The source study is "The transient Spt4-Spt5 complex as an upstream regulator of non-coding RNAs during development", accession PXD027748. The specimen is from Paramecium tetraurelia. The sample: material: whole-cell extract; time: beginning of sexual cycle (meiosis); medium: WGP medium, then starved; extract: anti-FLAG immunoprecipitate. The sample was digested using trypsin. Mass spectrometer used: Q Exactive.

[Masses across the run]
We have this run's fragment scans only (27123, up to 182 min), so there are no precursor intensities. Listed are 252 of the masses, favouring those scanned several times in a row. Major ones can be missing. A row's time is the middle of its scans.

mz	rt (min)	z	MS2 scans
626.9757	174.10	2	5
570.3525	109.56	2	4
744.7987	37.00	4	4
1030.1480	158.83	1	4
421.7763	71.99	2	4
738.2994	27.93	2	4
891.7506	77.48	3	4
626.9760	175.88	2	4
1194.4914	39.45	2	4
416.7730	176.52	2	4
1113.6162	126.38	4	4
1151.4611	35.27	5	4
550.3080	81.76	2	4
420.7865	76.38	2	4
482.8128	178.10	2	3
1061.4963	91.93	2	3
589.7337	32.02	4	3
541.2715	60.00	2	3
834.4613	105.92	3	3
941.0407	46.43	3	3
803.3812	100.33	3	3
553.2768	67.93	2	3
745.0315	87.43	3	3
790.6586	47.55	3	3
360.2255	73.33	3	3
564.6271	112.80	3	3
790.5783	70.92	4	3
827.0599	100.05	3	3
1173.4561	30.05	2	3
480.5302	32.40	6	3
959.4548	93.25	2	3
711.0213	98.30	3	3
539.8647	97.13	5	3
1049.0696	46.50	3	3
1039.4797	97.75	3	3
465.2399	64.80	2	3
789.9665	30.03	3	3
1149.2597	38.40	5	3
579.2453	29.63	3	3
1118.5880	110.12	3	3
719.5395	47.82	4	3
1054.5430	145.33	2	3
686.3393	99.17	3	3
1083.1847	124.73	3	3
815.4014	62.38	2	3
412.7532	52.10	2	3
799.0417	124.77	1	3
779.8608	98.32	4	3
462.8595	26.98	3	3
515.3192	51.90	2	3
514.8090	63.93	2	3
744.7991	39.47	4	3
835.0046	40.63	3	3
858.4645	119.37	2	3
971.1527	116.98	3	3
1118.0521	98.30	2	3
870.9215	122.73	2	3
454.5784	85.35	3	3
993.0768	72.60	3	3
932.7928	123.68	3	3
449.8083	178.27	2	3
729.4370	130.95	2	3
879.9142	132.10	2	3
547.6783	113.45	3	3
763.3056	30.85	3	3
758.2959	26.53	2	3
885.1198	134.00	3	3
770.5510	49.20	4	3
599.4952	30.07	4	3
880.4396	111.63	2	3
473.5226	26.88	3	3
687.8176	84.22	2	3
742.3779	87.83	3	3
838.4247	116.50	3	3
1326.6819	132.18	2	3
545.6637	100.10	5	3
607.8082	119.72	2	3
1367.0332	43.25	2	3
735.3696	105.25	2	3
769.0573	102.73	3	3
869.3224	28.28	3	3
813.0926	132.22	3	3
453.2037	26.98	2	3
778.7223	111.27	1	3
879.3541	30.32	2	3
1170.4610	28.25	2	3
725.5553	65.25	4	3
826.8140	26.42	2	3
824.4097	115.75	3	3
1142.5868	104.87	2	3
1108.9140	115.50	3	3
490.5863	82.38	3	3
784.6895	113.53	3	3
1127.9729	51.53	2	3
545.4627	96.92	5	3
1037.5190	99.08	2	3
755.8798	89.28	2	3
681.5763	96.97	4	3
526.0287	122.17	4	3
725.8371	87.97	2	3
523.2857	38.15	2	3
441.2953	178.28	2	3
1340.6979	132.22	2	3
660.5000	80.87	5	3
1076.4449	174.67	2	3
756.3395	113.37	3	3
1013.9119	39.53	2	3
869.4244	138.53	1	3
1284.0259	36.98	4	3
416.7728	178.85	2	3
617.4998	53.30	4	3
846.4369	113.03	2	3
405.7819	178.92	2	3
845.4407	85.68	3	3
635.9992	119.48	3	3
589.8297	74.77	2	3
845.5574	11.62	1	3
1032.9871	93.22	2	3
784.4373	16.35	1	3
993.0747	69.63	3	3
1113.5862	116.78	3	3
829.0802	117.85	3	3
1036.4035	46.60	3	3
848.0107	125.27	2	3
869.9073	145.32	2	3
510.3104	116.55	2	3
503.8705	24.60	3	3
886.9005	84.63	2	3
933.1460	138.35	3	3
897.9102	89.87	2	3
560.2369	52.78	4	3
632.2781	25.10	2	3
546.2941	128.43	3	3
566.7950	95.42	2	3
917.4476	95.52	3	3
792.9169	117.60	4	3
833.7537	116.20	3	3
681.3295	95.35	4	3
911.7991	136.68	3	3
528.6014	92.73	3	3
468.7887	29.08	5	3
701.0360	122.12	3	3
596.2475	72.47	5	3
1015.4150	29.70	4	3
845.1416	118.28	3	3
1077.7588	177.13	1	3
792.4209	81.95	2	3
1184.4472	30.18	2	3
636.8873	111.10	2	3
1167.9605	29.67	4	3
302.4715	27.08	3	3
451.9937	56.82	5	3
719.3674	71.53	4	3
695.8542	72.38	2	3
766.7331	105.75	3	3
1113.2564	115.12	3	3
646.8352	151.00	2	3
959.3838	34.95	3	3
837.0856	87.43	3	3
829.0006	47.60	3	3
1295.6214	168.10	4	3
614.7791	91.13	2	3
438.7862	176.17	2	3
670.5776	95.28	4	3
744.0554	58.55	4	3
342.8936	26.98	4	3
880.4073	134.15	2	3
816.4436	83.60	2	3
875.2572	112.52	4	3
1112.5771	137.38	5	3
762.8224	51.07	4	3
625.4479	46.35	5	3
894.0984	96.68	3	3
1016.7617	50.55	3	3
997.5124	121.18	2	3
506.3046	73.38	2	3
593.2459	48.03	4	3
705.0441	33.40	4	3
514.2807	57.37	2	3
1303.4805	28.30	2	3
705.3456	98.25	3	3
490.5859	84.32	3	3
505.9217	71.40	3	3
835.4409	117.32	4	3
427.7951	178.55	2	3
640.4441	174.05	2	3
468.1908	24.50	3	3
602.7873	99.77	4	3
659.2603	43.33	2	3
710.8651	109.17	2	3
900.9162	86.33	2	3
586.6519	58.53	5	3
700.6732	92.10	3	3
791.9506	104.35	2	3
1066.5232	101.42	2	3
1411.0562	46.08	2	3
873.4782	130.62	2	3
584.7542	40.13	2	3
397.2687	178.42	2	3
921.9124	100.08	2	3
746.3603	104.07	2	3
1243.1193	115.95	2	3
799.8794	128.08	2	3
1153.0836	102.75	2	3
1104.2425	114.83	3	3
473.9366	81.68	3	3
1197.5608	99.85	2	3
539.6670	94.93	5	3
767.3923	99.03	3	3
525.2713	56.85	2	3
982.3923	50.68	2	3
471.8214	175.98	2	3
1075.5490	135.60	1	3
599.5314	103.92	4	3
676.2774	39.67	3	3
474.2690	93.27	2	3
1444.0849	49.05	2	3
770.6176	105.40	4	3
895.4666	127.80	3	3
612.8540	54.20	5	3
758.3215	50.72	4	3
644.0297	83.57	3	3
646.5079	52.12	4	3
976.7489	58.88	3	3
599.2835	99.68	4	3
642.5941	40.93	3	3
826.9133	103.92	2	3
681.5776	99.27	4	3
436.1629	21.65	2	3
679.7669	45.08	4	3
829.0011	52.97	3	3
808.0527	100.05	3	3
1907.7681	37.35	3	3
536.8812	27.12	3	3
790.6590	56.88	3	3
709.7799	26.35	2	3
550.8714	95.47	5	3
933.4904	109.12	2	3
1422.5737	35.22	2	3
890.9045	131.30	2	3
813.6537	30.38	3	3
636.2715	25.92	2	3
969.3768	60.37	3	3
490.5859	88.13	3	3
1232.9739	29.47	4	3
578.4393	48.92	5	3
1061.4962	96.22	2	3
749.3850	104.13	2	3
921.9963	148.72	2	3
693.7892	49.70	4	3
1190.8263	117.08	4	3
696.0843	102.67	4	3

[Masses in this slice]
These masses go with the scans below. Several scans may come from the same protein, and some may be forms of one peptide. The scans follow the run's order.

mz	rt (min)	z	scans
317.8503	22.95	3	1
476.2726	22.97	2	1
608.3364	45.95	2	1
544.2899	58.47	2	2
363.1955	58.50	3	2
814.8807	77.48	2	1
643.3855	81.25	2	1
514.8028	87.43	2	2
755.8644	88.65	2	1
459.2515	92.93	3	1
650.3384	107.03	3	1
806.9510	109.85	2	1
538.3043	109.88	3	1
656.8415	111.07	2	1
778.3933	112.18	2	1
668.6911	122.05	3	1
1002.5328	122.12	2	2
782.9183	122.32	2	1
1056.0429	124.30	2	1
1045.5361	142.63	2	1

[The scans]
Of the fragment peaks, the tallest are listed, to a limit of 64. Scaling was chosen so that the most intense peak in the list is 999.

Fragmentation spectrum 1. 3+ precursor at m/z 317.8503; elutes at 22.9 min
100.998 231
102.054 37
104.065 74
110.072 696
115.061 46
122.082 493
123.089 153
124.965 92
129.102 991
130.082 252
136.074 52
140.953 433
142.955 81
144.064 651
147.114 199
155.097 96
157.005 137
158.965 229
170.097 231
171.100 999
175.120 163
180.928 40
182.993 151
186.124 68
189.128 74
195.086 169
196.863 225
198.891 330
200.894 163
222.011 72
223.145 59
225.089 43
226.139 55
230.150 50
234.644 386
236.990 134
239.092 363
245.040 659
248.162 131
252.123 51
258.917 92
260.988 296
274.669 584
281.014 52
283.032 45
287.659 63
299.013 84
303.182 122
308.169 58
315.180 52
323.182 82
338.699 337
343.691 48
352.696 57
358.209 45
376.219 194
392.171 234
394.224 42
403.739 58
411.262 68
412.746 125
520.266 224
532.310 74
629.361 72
Candidate: HGKPGVGATK
Posterior probability: 0.99
What each peak is:
- y1, 147.11
- y2, 248.16
- y4, 376.22
- y6, 532.31
- y7, 629.36
- b2, 195.09
- b3, 323.18
- b8^2, 352.70
- y1-H2O, 129.10
- y2-H2O, 230.15
- y4-H2O, 358.21
- b7-H2O^2, 308.17
- b8-H2O^2, 343.69
- imm(H), 110.07

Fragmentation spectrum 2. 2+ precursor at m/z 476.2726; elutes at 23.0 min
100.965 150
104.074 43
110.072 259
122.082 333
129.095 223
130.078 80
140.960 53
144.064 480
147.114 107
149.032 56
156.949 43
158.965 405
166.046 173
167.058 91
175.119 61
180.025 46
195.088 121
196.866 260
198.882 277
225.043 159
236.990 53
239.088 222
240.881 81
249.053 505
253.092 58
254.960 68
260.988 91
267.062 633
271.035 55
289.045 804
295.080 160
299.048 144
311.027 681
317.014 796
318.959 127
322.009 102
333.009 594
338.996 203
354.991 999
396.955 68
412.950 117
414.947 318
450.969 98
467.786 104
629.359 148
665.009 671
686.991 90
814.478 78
Same neutral mass as scan 1, at another charge and at about the same time. Recurring here: that scan's b2, y1 and y7.
Candidate: HGKPGVGATK
Posterior probability: 0.90
What each peak is:
- y1, 147.11
- y7, 629.36
- y9, 814.48
- b2, 195.09
- imm(H), 110.07

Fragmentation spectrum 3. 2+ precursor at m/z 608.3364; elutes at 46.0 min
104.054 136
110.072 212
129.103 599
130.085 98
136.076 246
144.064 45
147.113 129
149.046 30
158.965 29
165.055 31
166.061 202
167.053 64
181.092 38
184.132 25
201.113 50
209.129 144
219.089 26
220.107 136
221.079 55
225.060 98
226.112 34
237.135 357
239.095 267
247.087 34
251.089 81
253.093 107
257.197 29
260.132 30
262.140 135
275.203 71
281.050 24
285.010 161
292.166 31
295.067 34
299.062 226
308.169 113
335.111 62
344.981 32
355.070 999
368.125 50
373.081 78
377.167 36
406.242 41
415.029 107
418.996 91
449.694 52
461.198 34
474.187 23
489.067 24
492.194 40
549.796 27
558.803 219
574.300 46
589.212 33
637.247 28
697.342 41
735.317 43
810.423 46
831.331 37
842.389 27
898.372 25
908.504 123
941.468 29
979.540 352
Candidate: VHAFQNLMKK
Posterior probability: 0.99
What each peak is:
- y1, 147.11
- y7, 908.50
- y8, 979.54
- y9^2, 558.80
- b2, 237.14
- b3, 308.17
- b6, 697.34
- b7, 810.42
- b8, 941.47
- y1-H2O, 129.10
- y1-NH3, 130.09
- y2-H2O, 257.20
- imm(M), 104.05
- imm(H), 110.07

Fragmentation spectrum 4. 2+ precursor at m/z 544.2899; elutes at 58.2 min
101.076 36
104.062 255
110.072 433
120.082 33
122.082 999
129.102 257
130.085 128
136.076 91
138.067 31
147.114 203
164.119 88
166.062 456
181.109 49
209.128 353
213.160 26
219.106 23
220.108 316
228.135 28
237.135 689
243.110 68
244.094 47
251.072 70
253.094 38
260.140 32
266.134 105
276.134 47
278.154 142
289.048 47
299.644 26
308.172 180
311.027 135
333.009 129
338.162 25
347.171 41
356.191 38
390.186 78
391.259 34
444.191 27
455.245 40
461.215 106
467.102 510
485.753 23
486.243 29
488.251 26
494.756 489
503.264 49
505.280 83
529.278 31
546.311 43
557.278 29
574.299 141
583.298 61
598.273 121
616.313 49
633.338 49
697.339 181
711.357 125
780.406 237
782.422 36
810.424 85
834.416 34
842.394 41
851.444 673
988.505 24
Against scan 3, this peptide measures about 128.09 Da lighter. Recurring here: scan 3's b2, b3, b6, b7 and y1. Moved by the same mass, divided by the ion's charge: that scan's y7 to 780.41 (y6 here), y8 to 851.44 (y7 here), y9^2 to 494.76 (y8^2 here).
Candidate: VHAFQNLMK
Posterior probability: 0.99
What each peak is:
- y1, 147.11
- y2, 278.15
- y4, 505.28
- y5, 633.34
- y6, 780.41
- y7, 851.44
- y8, 988.51
- y8^2, 494.76
- b2, 237.14
- b3, 308.17
- b4, 455.25
- b5, 583.30
- b6, 697.34
- b7, 810.42
- y1-H2O, 129.10
- y1-NH3, 130.09
- y4-NH3, 488.25
- y5-NH3, 616.31
- y7-NH3, 834.42
- y8-NH3^2, 486.24
- NL internal, 228.14
- QN internal, 243.11
- FQ internal, 276.13
- AFQ internal, 347.17
- QNL internal, 356.19
- AFQN internal, 461.22
- FQNL internal, 503.26
- imm(H), 110.07
- imm(F), 120.08

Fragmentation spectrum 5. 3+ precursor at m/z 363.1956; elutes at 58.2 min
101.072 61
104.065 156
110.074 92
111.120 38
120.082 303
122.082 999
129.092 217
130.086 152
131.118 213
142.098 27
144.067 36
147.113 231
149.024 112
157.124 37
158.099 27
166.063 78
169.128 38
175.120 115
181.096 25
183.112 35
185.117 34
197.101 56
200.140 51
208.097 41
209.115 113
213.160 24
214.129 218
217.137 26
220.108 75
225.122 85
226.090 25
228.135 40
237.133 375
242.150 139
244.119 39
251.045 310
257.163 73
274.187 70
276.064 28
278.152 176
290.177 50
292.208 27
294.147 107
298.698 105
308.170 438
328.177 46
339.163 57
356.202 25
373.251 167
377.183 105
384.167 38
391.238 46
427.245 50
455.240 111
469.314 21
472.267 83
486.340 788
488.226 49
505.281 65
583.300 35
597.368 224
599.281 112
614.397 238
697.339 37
The same neutral mass as scan 4, at another charge and at about the same time. The peaks in common include scan 4's b2, b3, b4, b5, b6, y1, y2 and y4.
Candidate: VHAFQNLMK
Posterior probability: 0.99
What each peak is:
- y1, 147.11
- y2, 278.15
- y3, 391.24
- y4, 505.28
- b2, 237.13
- b3, 308.17
- b4, 455.24
- b5, 583.30
- b6, 697.34
- y1-NH3, 130.09
- a4, 427.25
- imm(Q), 101.07
- imm(H), 110.07
- imm(F), 120.08

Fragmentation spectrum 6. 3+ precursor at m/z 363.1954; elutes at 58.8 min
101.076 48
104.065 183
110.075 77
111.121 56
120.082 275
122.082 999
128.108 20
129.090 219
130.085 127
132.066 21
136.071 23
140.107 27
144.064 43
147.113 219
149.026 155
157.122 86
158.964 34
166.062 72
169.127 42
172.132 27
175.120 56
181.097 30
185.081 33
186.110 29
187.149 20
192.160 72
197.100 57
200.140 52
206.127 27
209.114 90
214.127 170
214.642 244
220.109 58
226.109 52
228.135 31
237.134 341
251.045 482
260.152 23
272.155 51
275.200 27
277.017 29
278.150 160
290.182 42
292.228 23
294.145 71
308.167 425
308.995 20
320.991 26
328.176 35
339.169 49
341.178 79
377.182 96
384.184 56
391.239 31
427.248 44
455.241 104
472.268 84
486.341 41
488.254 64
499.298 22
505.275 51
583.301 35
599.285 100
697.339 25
Same precursor as scan 5. Shared peaks include that scan's b3, b4, b5, b6, y1, y2, y3 and y4.
Candidate: VHAFQNLMK
Posterior probability: 0.99
What each peak is:
- y1, 147.11
- y2, 278.15
- y3, 391.24
- y4, 505.28
- b2, 237.13
- b3, 308.17
- b4, 455.24
- b5, 583.30
- b6, 697.34
- y1-NH3, 130.09
- y4-NH3, 488.25
- imm(F), 120.08

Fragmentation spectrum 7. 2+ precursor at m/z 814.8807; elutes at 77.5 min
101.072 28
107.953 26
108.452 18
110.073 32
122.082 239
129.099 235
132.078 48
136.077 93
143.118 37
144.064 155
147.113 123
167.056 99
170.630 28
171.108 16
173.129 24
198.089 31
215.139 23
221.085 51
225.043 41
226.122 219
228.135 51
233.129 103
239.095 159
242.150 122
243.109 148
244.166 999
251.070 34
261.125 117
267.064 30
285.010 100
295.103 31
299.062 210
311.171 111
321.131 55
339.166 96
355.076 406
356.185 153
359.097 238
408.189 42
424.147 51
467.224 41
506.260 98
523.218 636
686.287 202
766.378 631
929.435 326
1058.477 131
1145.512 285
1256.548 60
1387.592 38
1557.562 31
Candidate: AGLNQSEYPYFDPK
Posterior probability: 0.99
What each peak is:
- y1, 147.11
- y2, 244.17
- y4, 506.26
- y6, 766.38
- y7, 929.44
- y8, 1058.48
- y9, 1145.51
- y11, 1387.59
- b3, 242.15
- y10-NH3, 1256.55
- b4-NH3, 339.17
- b5-NH3, 467.22
- a2, 101.07
- LN internal, 228.14
- YP-CO internal, 233.13
- NQ internal, 243.11
- YP internal, 261.13
- PYF internal, 408.19
- PYFD internal, 523.22
- imm(Y), 136.08

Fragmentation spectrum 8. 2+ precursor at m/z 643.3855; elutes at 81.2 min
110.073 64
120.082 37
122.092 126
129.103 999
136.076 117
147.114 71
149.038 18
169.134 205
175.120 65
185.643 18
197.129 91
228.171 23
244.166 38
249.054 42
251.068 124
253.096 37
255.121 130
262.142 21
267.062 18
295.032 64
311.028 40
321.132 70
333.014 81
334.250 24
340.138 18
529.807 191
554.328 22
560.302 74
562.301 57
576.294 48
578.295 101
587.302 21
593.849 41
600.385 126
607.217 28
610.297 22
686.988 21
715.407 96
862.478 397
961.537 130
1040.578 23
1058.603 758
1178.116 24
Candidate: VKPVFDQLIAR
Posterior probability: 0.98
What each peak is:
- y1, 175.12
- y5, 600.39
- y6, 715.41
- y7, 862.48
- y8, 961.54
- y9, 1058.60
- y9^2, 529.81
- y10^2, 593.85
- b2, 228.17
- y9-H2O, 1040.58
- b5-NH3, 554.33
- PV-CO internal, 169.13
- PV internal, 197.13
- imm(F), 120.08

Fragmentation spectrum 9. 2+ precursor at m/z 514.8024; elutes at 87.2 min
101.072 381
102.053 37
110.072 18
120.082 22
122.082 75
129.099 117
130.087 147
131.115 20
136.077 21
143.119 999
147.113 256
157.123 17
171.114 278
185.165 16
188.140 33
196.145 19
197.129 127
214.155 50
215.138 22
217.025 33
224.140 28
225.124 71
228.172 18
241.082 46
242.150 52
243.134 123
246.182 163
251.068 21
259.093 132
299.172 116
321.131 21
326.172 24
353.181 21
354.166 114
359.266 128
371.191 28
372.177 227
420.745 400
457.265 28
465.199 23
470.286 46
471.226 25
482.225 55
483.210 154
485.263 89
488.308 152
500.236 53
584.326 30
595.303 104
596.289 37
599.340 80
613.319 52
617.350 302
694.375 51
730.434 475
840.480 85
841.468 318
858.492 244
Candidate: GLQLEELVK
Posterior probability: 0.99
What each peak is:
- y1, 147.11
- y2, 246.18
- y3, 359.27
- y4, 488.31
- y5, 617.35
- y6, 730.43
- y7, 858.49
- b2, 171.11
- b3, 299.17
- y1-NH3, 130.09
- y2-H2O, 228.17
- y5-H2O, 599.34
- y7-H2O, 840.48
- y7-NH3, 841.47
- y7-H2O^2, 420.75
- a2, 143.12
- LQ-CO internal, 214.16
- LE-CO internal, 215.14
- LE-H2O internal, 225.12
- EE-H2O internal, 241.08
- LQ internal, 242.15
- LE internal, 243.13
- EE internal, 259.09
- QLE-H2O internal, 353.18
- LEE-H2O internal, 354.17
- QLE internal, 371.19
- LEE internal, 372.18
- LEEL internal, 485.26
- QLEE internal, 500.24
- imm(Q), 101.07

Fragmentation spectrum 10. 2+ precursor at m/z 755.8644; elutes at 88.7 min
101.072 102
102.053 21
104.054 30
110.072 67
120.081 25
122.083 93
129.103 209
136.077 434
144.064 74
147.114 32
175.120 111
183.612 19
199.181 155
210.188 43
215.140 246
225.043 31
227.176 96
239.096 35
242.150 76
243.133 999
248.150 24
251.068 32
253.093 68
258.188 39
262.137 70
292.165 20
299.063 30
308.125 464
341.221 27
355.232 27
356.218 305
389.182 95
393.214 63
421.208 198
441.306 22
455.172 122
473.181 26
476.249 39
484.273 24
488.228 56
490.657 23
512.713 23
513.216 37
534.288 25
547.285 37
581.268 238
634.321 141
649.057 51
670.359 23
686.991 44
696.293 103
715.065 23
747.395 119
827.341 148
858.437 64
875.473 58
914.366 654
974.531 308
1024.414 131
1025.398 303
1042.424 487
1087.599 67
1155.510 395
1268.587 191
Candidate: IELLQSMDNYER
Posterior probability: 0.99
What each peak is:
- y1, 175.12
- y4, 581.27
- y5, 696.29
- y6, 827.34
- y7, 914.37
- y8, 1042.42
- y9, 1155.51
- y10, 1268.59
- b2, 243.13
- b3, 356.22
- y8-H2O, 1024.41
- y8-NH3, 1025.40
- y8-H2O^2, 512.71
- a2, 215.14
- LL-CO internal, 199.18
- LL internal, 227.18
- LQ internal, 242.15
- LLQ internal, 355.23
- ELLQ internal, 484.27
- imm(Q), 101.07
- imm(M), 104.05
- imm(Y), 136.08
Probable second peptide in the scan: SGYLIVQLSANNTK, 2+, precursor 754.41. Ions: y1 147.11, b3 308.13, b4 421.21, y4 476.25, b5 534.29, y5 547.29, y7 747.40, y9 974.53

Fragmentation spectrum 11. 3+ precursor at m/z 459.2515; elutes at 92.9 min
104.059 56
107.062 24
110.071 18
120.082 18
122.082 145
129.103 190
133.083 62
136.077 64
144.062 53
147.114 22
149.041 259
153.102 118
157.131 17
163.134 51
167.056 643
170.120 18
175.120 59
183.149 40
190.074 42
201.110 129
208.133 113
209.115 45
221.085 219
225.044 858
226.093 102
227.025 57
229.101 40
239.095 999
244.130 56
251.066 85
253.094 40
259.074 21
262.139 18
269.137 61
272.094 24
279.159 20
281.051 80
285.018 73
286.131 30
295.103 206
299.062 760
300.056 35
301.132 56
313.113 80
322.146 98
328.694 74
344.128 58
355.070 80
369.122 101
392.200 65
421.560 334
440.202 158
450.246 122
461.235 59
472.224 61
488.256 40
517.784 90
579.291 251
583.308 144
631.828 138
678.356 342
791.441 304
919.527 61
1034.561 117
Candidate: LPMDKLVEQFR
Posterior probability: 0.99
What each peak is:
- y1, 175.12
- y3, 450.25
- y4, 579.29
- y5, 678.36
- y6, 791.44
- y7, 919.53
- y8, 1034.56
- y8^2, 517.78
- y9^2, 583.31
- y10^2, 631.83
- a2, 183.15
- imm(F), 120.08

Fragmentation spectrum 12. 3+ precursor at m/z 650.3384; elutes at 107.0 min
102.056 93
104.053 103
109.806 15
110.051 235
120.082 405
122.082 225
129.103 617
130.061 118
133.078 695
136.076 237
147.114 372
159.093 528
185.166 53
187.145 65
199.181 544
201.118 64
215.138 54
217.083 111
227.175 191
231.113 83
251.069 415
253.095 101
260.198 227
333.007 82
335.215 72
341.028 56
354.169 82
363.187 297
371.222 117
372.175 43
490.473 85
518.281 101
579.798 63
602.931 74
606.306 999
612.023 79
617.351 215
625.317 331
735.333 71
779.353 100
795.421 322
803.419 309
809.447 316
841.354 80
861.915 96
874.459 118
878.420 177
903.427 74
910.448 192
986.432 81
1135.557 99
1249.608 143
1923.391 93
Candidate: ILTDEKNFNAWVEELK
Posterior probability: 0.99
What each peak is:
- y1, 147.11
- y2, 260.20
- y4, 518.28
- y5, 617.35
- y6, 803.42
- y7, 874.46
- y9, 1135.56
- y10, 1249.61
- y10^2, 625.32
- y14^2, 861.92
- b2, 227.18
- y1-H2O, 129.10
- y3-H2O, 371.22
- a2, 199.18
- EEL internal, 372.18
- imm(E), 102.06
- imm(F), 120.08
- imm(W), 159.09

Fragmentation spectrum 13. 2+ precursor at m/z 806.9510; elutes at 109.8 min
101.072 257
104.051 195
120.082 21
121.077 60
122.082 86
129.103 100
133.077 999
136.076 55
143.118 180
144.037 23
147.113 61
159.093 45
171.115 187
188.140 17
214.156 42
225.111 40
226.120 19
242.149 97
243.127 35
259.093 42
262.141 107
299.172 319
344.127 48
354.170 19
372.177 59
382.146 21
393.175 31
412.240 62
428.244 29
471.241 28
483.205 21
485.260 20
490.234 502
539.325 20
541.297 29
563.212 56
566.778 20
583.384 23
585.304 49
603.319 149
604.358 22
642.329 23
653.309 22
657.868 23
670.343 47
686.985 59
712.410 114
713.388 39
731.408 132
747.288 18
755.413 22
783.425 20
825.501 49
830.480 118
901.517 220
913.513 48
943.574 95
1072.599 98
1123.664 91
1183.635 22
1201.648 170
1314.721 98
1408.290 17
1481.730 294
Relative to scan 9, this peptide measures about 584.30 Da heavier. Recurring here: scan 9's b2, b3 and y1. Moved by the same mass: scan 9's y2 to 830.48 (y7 here), y3 to 943.57 (y8 here), y4 to 1072.60 (y9 here), y5 to 1201.65 (y10 here), y6 to 1314.72 (y11 here).
Candidate: GLQLEELVKLPMDK
Posterior probability: 0.99
What each peak is:
- y1, 147.11
- y2, 262.14
- y3, 393.18
- y4, 490.23
- y5, 603.32
- y6, 731.41
- y7, 830.48
- y8, 943.57
- y9, 1072.60
- y10, 1201.65
- y11, 1314.72
- y11^2, 657.87
- b2, 171.12
- b3, 299.17
- b5, 541.30
- b6, 670.34
- b7, 783.43
- b10, 1123.66
- y1-H2O, 129.10
- y5-H2O, 585.30
- y6-H2O, 713.39
- y10-H2O, 1183.64
- b6-NH3, 653.31
- a2, 143.12
- LQ-CO internal, 214.16
- LQ internal, 242.15
- EE internal, 259.09
- PMD internal, 344.13
- LEE internal, 372.18
- LEEL internal, 485.26
- imm(Q), 101.07
- imm(M), 104.05

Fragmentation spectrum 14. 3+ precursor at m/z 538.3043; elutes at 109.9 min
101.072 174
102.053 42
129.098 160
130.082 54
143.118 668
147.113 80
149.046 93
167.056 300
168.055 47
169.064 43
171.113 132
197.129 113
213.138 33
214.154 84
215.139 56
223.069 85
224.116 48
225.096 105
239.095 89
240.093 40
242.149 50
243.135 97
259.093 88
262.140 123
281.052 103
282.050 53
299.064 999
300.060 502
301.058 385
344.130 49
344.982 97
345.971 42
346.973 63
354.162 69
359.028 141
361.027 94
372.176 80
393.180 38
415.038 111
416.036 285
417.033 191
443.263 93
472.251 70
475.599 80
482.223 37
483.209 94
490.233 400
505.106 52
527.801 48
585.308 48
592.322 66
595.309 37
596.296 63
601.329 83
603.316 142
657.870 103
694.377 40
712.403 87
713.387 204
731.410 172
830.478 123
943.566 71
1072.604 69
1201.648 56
Same neutral mass as scan 13, at another charge and at about the same time. The peaks in common include that scan's y4, y5, y6, y7, y8, y9, y10 and y11^2.
Candidate: GLQLEELVKLPMDK
Posterior probability: 0.99
What each peak is:
- y1, 147.11
- y2, 262.14
- y3, 393.18
- y4, 490.23
- y5, 603.32
- y6, 731.41
- y7, 830.48
- y8, 943.57
- y9, 1072.60
- y10, 1201.65
- y10^2, 601.33
- y11^2, 657.87
- b2, 171.11
- y5-H2O, 585.31
- y9-H2O^2, 527.80
- y10-H2O^2, 592.32
- y12-NH3^2, 713.39
- a2, 143.12
- PMD internal, 344.13
- LEE internal, 372.18
- imm(Q), 101.07

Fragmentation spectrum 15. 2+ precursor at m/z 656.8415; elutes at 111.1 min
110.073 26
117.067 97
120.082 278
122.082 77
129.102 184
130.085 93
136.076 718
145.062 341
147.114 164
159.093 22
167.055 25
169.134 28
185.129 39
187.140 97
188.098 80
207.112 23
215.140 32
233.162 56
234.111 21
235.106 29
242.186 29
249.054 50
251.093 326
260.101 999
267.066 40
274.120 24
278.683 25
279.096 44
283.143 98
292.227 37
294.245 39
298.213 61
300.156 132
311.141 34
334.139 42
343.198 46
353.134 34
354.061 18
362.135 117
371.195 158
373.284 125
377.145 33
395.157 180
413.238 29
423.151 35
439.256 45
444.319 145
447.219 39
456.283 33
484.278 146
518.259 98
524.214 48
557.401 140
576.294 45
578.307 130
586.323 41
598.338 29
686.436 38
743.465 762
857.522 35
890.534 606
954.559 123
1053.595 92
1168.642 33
Candidate: SGDYFGELALLK
Posterior probability: 0.99
What each peak is:
- y1, 147.11
- y3, 373.28
- y4, 444.32
- y5, 557.40
- y6, 686.44
- y7, 743.47
- y8, 890.53
- y9, 1053.60
- y10, 1168.64
- b2, 145.06
- b4, 423.15
- y1-H2O, 129.10
- y1-NH3, 130.09
- y2-H2O, 242.19
- y10-NH3^2, 576.29
- a2, 117.07
- a4, 395.16
- LA internal, 185.13
- DY internal, 279.10
- YF-CO internal, 283.14
- LAL internal, 298.21
- GEL internal, 300.16
- YF internal, 311.14
- FGE internal, 334.14
- GELA internal, 371.20
- imm(F), 120.08
- imm(Y), 136.08

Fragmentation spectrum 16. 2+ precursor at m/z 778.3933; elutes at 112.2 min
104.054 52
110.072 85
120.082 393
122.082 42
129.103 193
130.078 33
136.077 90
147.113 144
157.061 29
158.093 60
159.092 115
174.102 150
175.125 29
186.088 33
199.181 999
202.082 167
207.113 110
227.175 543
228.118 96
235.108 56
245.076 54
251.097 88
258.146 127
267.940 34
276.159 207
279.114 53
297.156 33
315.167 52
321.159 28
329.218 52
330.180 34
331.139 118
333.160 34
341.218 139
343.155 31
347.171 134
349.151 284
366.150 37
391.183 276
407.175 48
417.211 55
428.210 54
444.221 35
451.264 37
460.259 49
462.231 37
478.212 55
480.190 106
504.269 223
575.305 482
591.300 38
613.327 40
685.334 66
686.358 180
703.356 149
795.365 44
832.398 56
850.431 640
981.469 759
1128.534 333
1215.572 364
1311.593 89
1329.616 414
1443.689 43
Candidate: ILNSFMFQALDEK
Posterior probability: 0.99
What each peak is:
- y1, 147.11
- y2, 276.16
- y3, 391.18
- y4, 504.27
- y5, 575.31
- y6, 703.36
- y7, 850.43
- y9, 1128.53
- y10, 1215.57
- y11, 1329.62
- b2, 227.18
- b3, 341.22
- b8, 981.47
- y1-H2O, 129.10
- y2-H2O, 258.15
- y7-NH3^2, 417.21
- y11-H2O, 1311.59
- a2, 199.18
- NS internal, 202.08
- SF-CO internal, 207.11
- SF internal, 235.11
- DE internal, 245.08
- FM internal, 279.11
- LNS-H2O internal, 297.16
- LNS internal, 315.17
- NSF-H2O internal, 331.14
- FQA internal, 347.17
- NSF internal, 349.15
- SFM internal, 366.15
- MFQ internal, 407.18
- FQAL internal, 460.26
- MFQA internal, 478.21
- NSFM internal, 480.19
- imm(M), 104.05
- imm(F), 120.08

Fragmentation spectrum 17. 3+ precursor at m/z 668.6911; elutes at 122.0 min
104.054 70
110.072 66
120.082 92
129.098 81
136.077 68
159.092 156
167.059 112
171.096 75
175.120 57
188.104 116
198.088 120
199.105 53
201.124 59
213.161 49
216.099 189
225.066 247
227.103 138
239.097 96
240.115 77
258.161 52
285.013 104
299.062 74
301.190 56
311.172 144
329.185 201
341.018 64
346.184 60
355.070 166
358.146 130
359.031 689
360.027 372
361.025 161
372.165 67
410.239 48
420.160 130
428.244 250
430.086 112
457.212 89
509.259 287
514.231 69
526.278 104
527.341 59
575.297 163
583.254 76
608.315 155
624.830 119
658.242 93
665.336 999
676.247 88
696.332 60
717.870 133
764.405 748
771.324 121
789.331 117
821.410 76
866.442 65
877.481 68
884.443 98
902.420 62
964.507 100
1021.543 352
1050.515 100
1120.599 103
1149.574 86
Candidate: NTIVVPEMVGSIVGVYNGR
Posterior probability: 0.99
What each peak is:
- y1, 175.12
- y3, 346.18
- y5, 608.32
- y6, 665.34
- y7, 764.41
- y8, 877.48
- y9, 964.51
- y10, 1021.54
- y11, 1120.60
- b2, 216.10
- b3, 329.19
- b4, 428.24
- b8, 884.44
- b2-H2O, 198.09
- b3-H2O, 311.17
- b4-H2O, 410.24
- b8-H2O, 866.44
- a2, 188.10
- a3, 301.19
- SI internal, 201.12
- IV internal, 213.16
- PE internal, 227.10
- VPEM internal, 457.21
- PEMVG internal, 514.23
- imm(M), 104.05
- imm(Y), 136.08

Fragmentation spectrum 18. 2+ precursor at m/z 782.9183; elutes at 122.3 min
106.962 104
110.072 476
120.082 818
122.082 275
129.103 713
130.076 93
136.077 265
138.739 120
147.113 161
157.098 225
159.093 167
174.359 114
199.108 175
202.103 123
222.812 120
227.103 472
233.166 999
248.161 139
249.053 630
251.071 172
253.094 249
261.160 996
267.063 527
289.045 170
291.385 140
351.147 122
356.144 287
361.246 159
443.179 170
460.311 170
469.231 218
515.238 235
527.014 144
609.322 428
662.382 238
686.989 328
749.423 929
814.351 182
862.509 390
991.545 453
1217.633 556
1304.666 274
Candidate: IFSPEEISAMVLTK
Posterior probability: 0.99
What each peak is:
- y1, 147.11
- y2, 248.16
- y3, 361.25
- y4, 460.31
- y6, 662.38
- y7, 749.42
- y8, 862.51
- y9, 991.55
- y11, 1217.63
- y11^2, 609.32
- y12, 1304.67
- b2, 261.16
- y1-H2O, 129.10
- a2, 233.17
- PE-CO internal, 199.11
- PE internal, 227.10
- PEE internal, 356.14
- SPEE internal, 443.18
- PEEI internal, 469.23
- imm(F), 120.08

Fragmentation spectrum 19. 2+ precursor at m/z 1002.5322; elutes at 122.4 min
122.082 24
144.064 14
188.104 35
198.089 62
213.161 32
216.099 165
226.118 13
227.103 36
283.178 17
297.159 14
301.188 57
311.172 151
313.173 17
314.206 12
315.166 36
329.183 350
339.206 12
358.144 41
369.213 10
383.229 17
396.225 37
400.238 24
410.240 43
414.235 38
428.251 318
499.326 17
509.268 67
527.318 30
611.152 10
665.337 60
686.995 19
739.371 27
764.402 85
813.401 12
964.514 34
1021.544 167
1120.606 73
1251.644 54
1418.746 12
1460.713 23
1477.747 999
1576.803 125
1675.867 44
Same neutral mass as scan 17, at another charge and at about the same time. Shared peaks include that scan's b2, b3, b4, y6, y7, y9, y10 and y11.
Candidate: NTIVVPEMVGSIVGVYNGR
Posterior probability: 0.99
What each peak is:
- y6, 665.34
- y7, 764.40
- y9, 964.51
- y10, 1021.54
- y11, 1120.61
- y12, 1251.64
- y14, 1477.75
- y14^2, 739.37
- y15, 1576.80
- y16, 1675.87
- b2, 216.10
- b3, 329.18
- b4, 428.25
- b5, 527.32
- y14-NH3, 1460.71
- b2-H2O, 198.09
- b3-H2O, 311.17
- b4-H2O, 410.24
- a2, 188.10
- a3, 301.19
- a5, 499.33
- IV internal, 213.16
- PE internal, 227.10
- TIV internal, 314.21
- PEM internal, 358.14

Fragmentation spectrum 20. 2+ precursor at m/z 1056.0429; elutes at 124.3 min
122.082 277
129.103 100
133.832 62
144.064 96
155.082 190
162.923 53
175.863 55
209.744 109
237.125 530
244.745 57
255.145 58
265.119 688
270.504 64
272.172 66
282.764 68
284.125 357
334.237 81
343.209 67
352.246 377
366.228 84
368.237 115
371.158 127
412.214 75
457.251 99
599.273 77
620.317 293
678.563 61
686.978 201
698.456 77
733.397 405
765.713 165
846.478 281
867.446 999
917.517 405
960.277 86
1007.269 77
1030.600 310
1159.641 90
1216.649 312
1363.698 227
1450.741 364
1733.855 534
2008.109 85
Candidate: TYIPGESFGELALLYNAPR
Posterior probability: 0.99
What each peak is:
- y2, 272.17
- y3, 343.21
- y4, 457.25
- y5, 620.32
- y6, 733.40
- y7, 846.48
- y8, 917.52
- y9, 1030.60
- y10, 1159.64
- y11, 1216.65
- y13, 1450.74
- y16, 1733.86
- y16^2, 867.45
- b2, 265.12
- y2-NH3, 255.15
- a2, 237.13
- PG internal, 155.08
- PGE internal, 284.13
- PGES internal, 371.16

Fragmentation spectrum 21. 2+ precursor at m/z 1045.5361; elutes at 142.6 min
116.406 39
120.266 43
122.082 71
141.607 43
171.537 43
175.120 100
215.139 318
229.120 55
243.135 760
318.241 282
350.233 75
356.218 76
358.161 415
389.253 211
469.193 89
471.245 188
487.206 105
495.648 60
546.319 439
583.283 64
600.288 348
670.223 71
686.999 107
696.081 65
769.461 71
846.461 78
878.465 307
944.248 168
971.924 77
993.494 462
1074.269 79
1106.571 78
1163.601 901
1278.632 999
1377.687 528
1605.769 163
Candidate: IEIEDLVDGLDFNEVLTR
Posterior probability: 0.98
What each peak is:
- y1, 175.12
- y3, 389.25
- y7, 878.47
- y8, 993.49
- y9, 1106.57
- y10, 1163.60
- y11, 1278.63
- y12, 1377.69
- b2, 243.14
- b3, 356.22
- b5, 600.29
- a2, 215.14
- DL internal, 229.12
- IED internal, 358.16
- IEDL internal, 471.25
- EIED internal, 487.21

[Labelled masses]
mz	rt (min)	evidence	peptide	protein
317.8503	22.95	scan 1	HGKPGVGATK	40s ribosomal protein S15, putative (Q6BFE0)
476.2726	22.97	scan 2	HGKPGVGATK	40s ribosomal protein S15, putative (Q6BFE0)
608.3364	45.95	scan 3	VHAFQNLMKK	40s ribosomal protein S15, putative (Q6BFE0)
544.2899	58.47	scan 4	VHAFQNLMK	40s ribosomal protein S15, putative (Q6BFE0)
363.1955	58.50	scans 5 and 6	VHAFQNLMK	40s ribosomal protein S15, putative (Q6BFE0)
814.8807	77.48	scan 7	AGLNQSEYPYFDPK	Aspartate aminotransferase (A0E429)
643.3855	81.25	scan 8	VKPVFDQLIAR	cAMP-dependent protein kinase regulatory subunit (A0EC91)
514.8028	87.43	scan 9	GLQLEELVK	40s ribosomal protein S15, putative (Q6BFE0)
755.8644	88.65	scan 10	IELLQSMDNYER	cAMP-dependent protein kinase regulatory subunit (A0EC91)
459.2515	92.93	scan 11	LPMDKLVEQFR	40s ribosomal protein S15, putative (Q6BFE0)
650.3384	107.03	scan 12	ILTDEKNFNAWVEELK	Aspartate aminotransferase (A0E429)
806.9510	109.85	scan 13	GLQLEELVKLPMDK	40s ribosomal protein S15, putative (Q6BFE0)
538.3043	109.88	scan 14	GLQLEELVKLPMDK	40s ribosomal protein S15, putative (Q6BFE0)
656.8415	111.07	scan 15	SGDYFGELALLK	cAMP-dependent protein kinase regulatory subunit (A0EC91)
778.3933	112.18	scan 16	ILNSFMFQALDEK	cAMP-dependent protein kinase regulatory subunit (A0EC91)
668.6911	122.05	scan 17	NTIVVPEMVGSIVGVYNGR	40s ribosomal protein S15, putative (Q6BFE0)
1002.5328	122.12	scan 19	NTIVVPEMVGSIVGVYNGR	40s ribosomal protein S15, putative (Q6BFE0)
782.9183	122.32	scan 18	IFSPEEISAMVLTK	Hsp70Pt08
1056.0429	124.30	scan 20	TYIPGESFGELALLYNAPR	cAMP-dependent protein kinase regulatory subunit (A0EC91)
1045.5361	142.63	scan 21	IEIEDLVDGLDFNEVLTR	Hsp70Pt08

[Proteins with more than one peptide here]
- Scans 1, 2, 3, 4, 5, 6, 9, 11, 13, 14, 17 and 19: 7 peptides of 40s ribosomal protein S15, putative (GSPATT00000039001, Q6BFE0). These scans cover residues 20-39, 53-62, 85-103 and 131-140 of its 146 residues.
- Scans 7 and 12: 2 peptides of Aspartate aminotransferase (GSPATT00023219001, A0E429). These scans cover residues 157-170 and 315-330 of its 417 residues.
- Scans 8, 10, 15, 16 and 20: 5 peptides of cAMP-dependent protein kinase regulatory subunit (GSPATT00025645001, A0EC91). These scans cover residues 16-26, 119-131, 186-204, 246-257 and 309-320 of its 368 residues.
- Scans 18 and 21: 2 peptides of Chromosome undetermined scaffold_102, whole genome shotgun sequence (Hsp70Pt08, Q3SE32). These scans cover residues 135-148 and 303-320 of its 651 residues.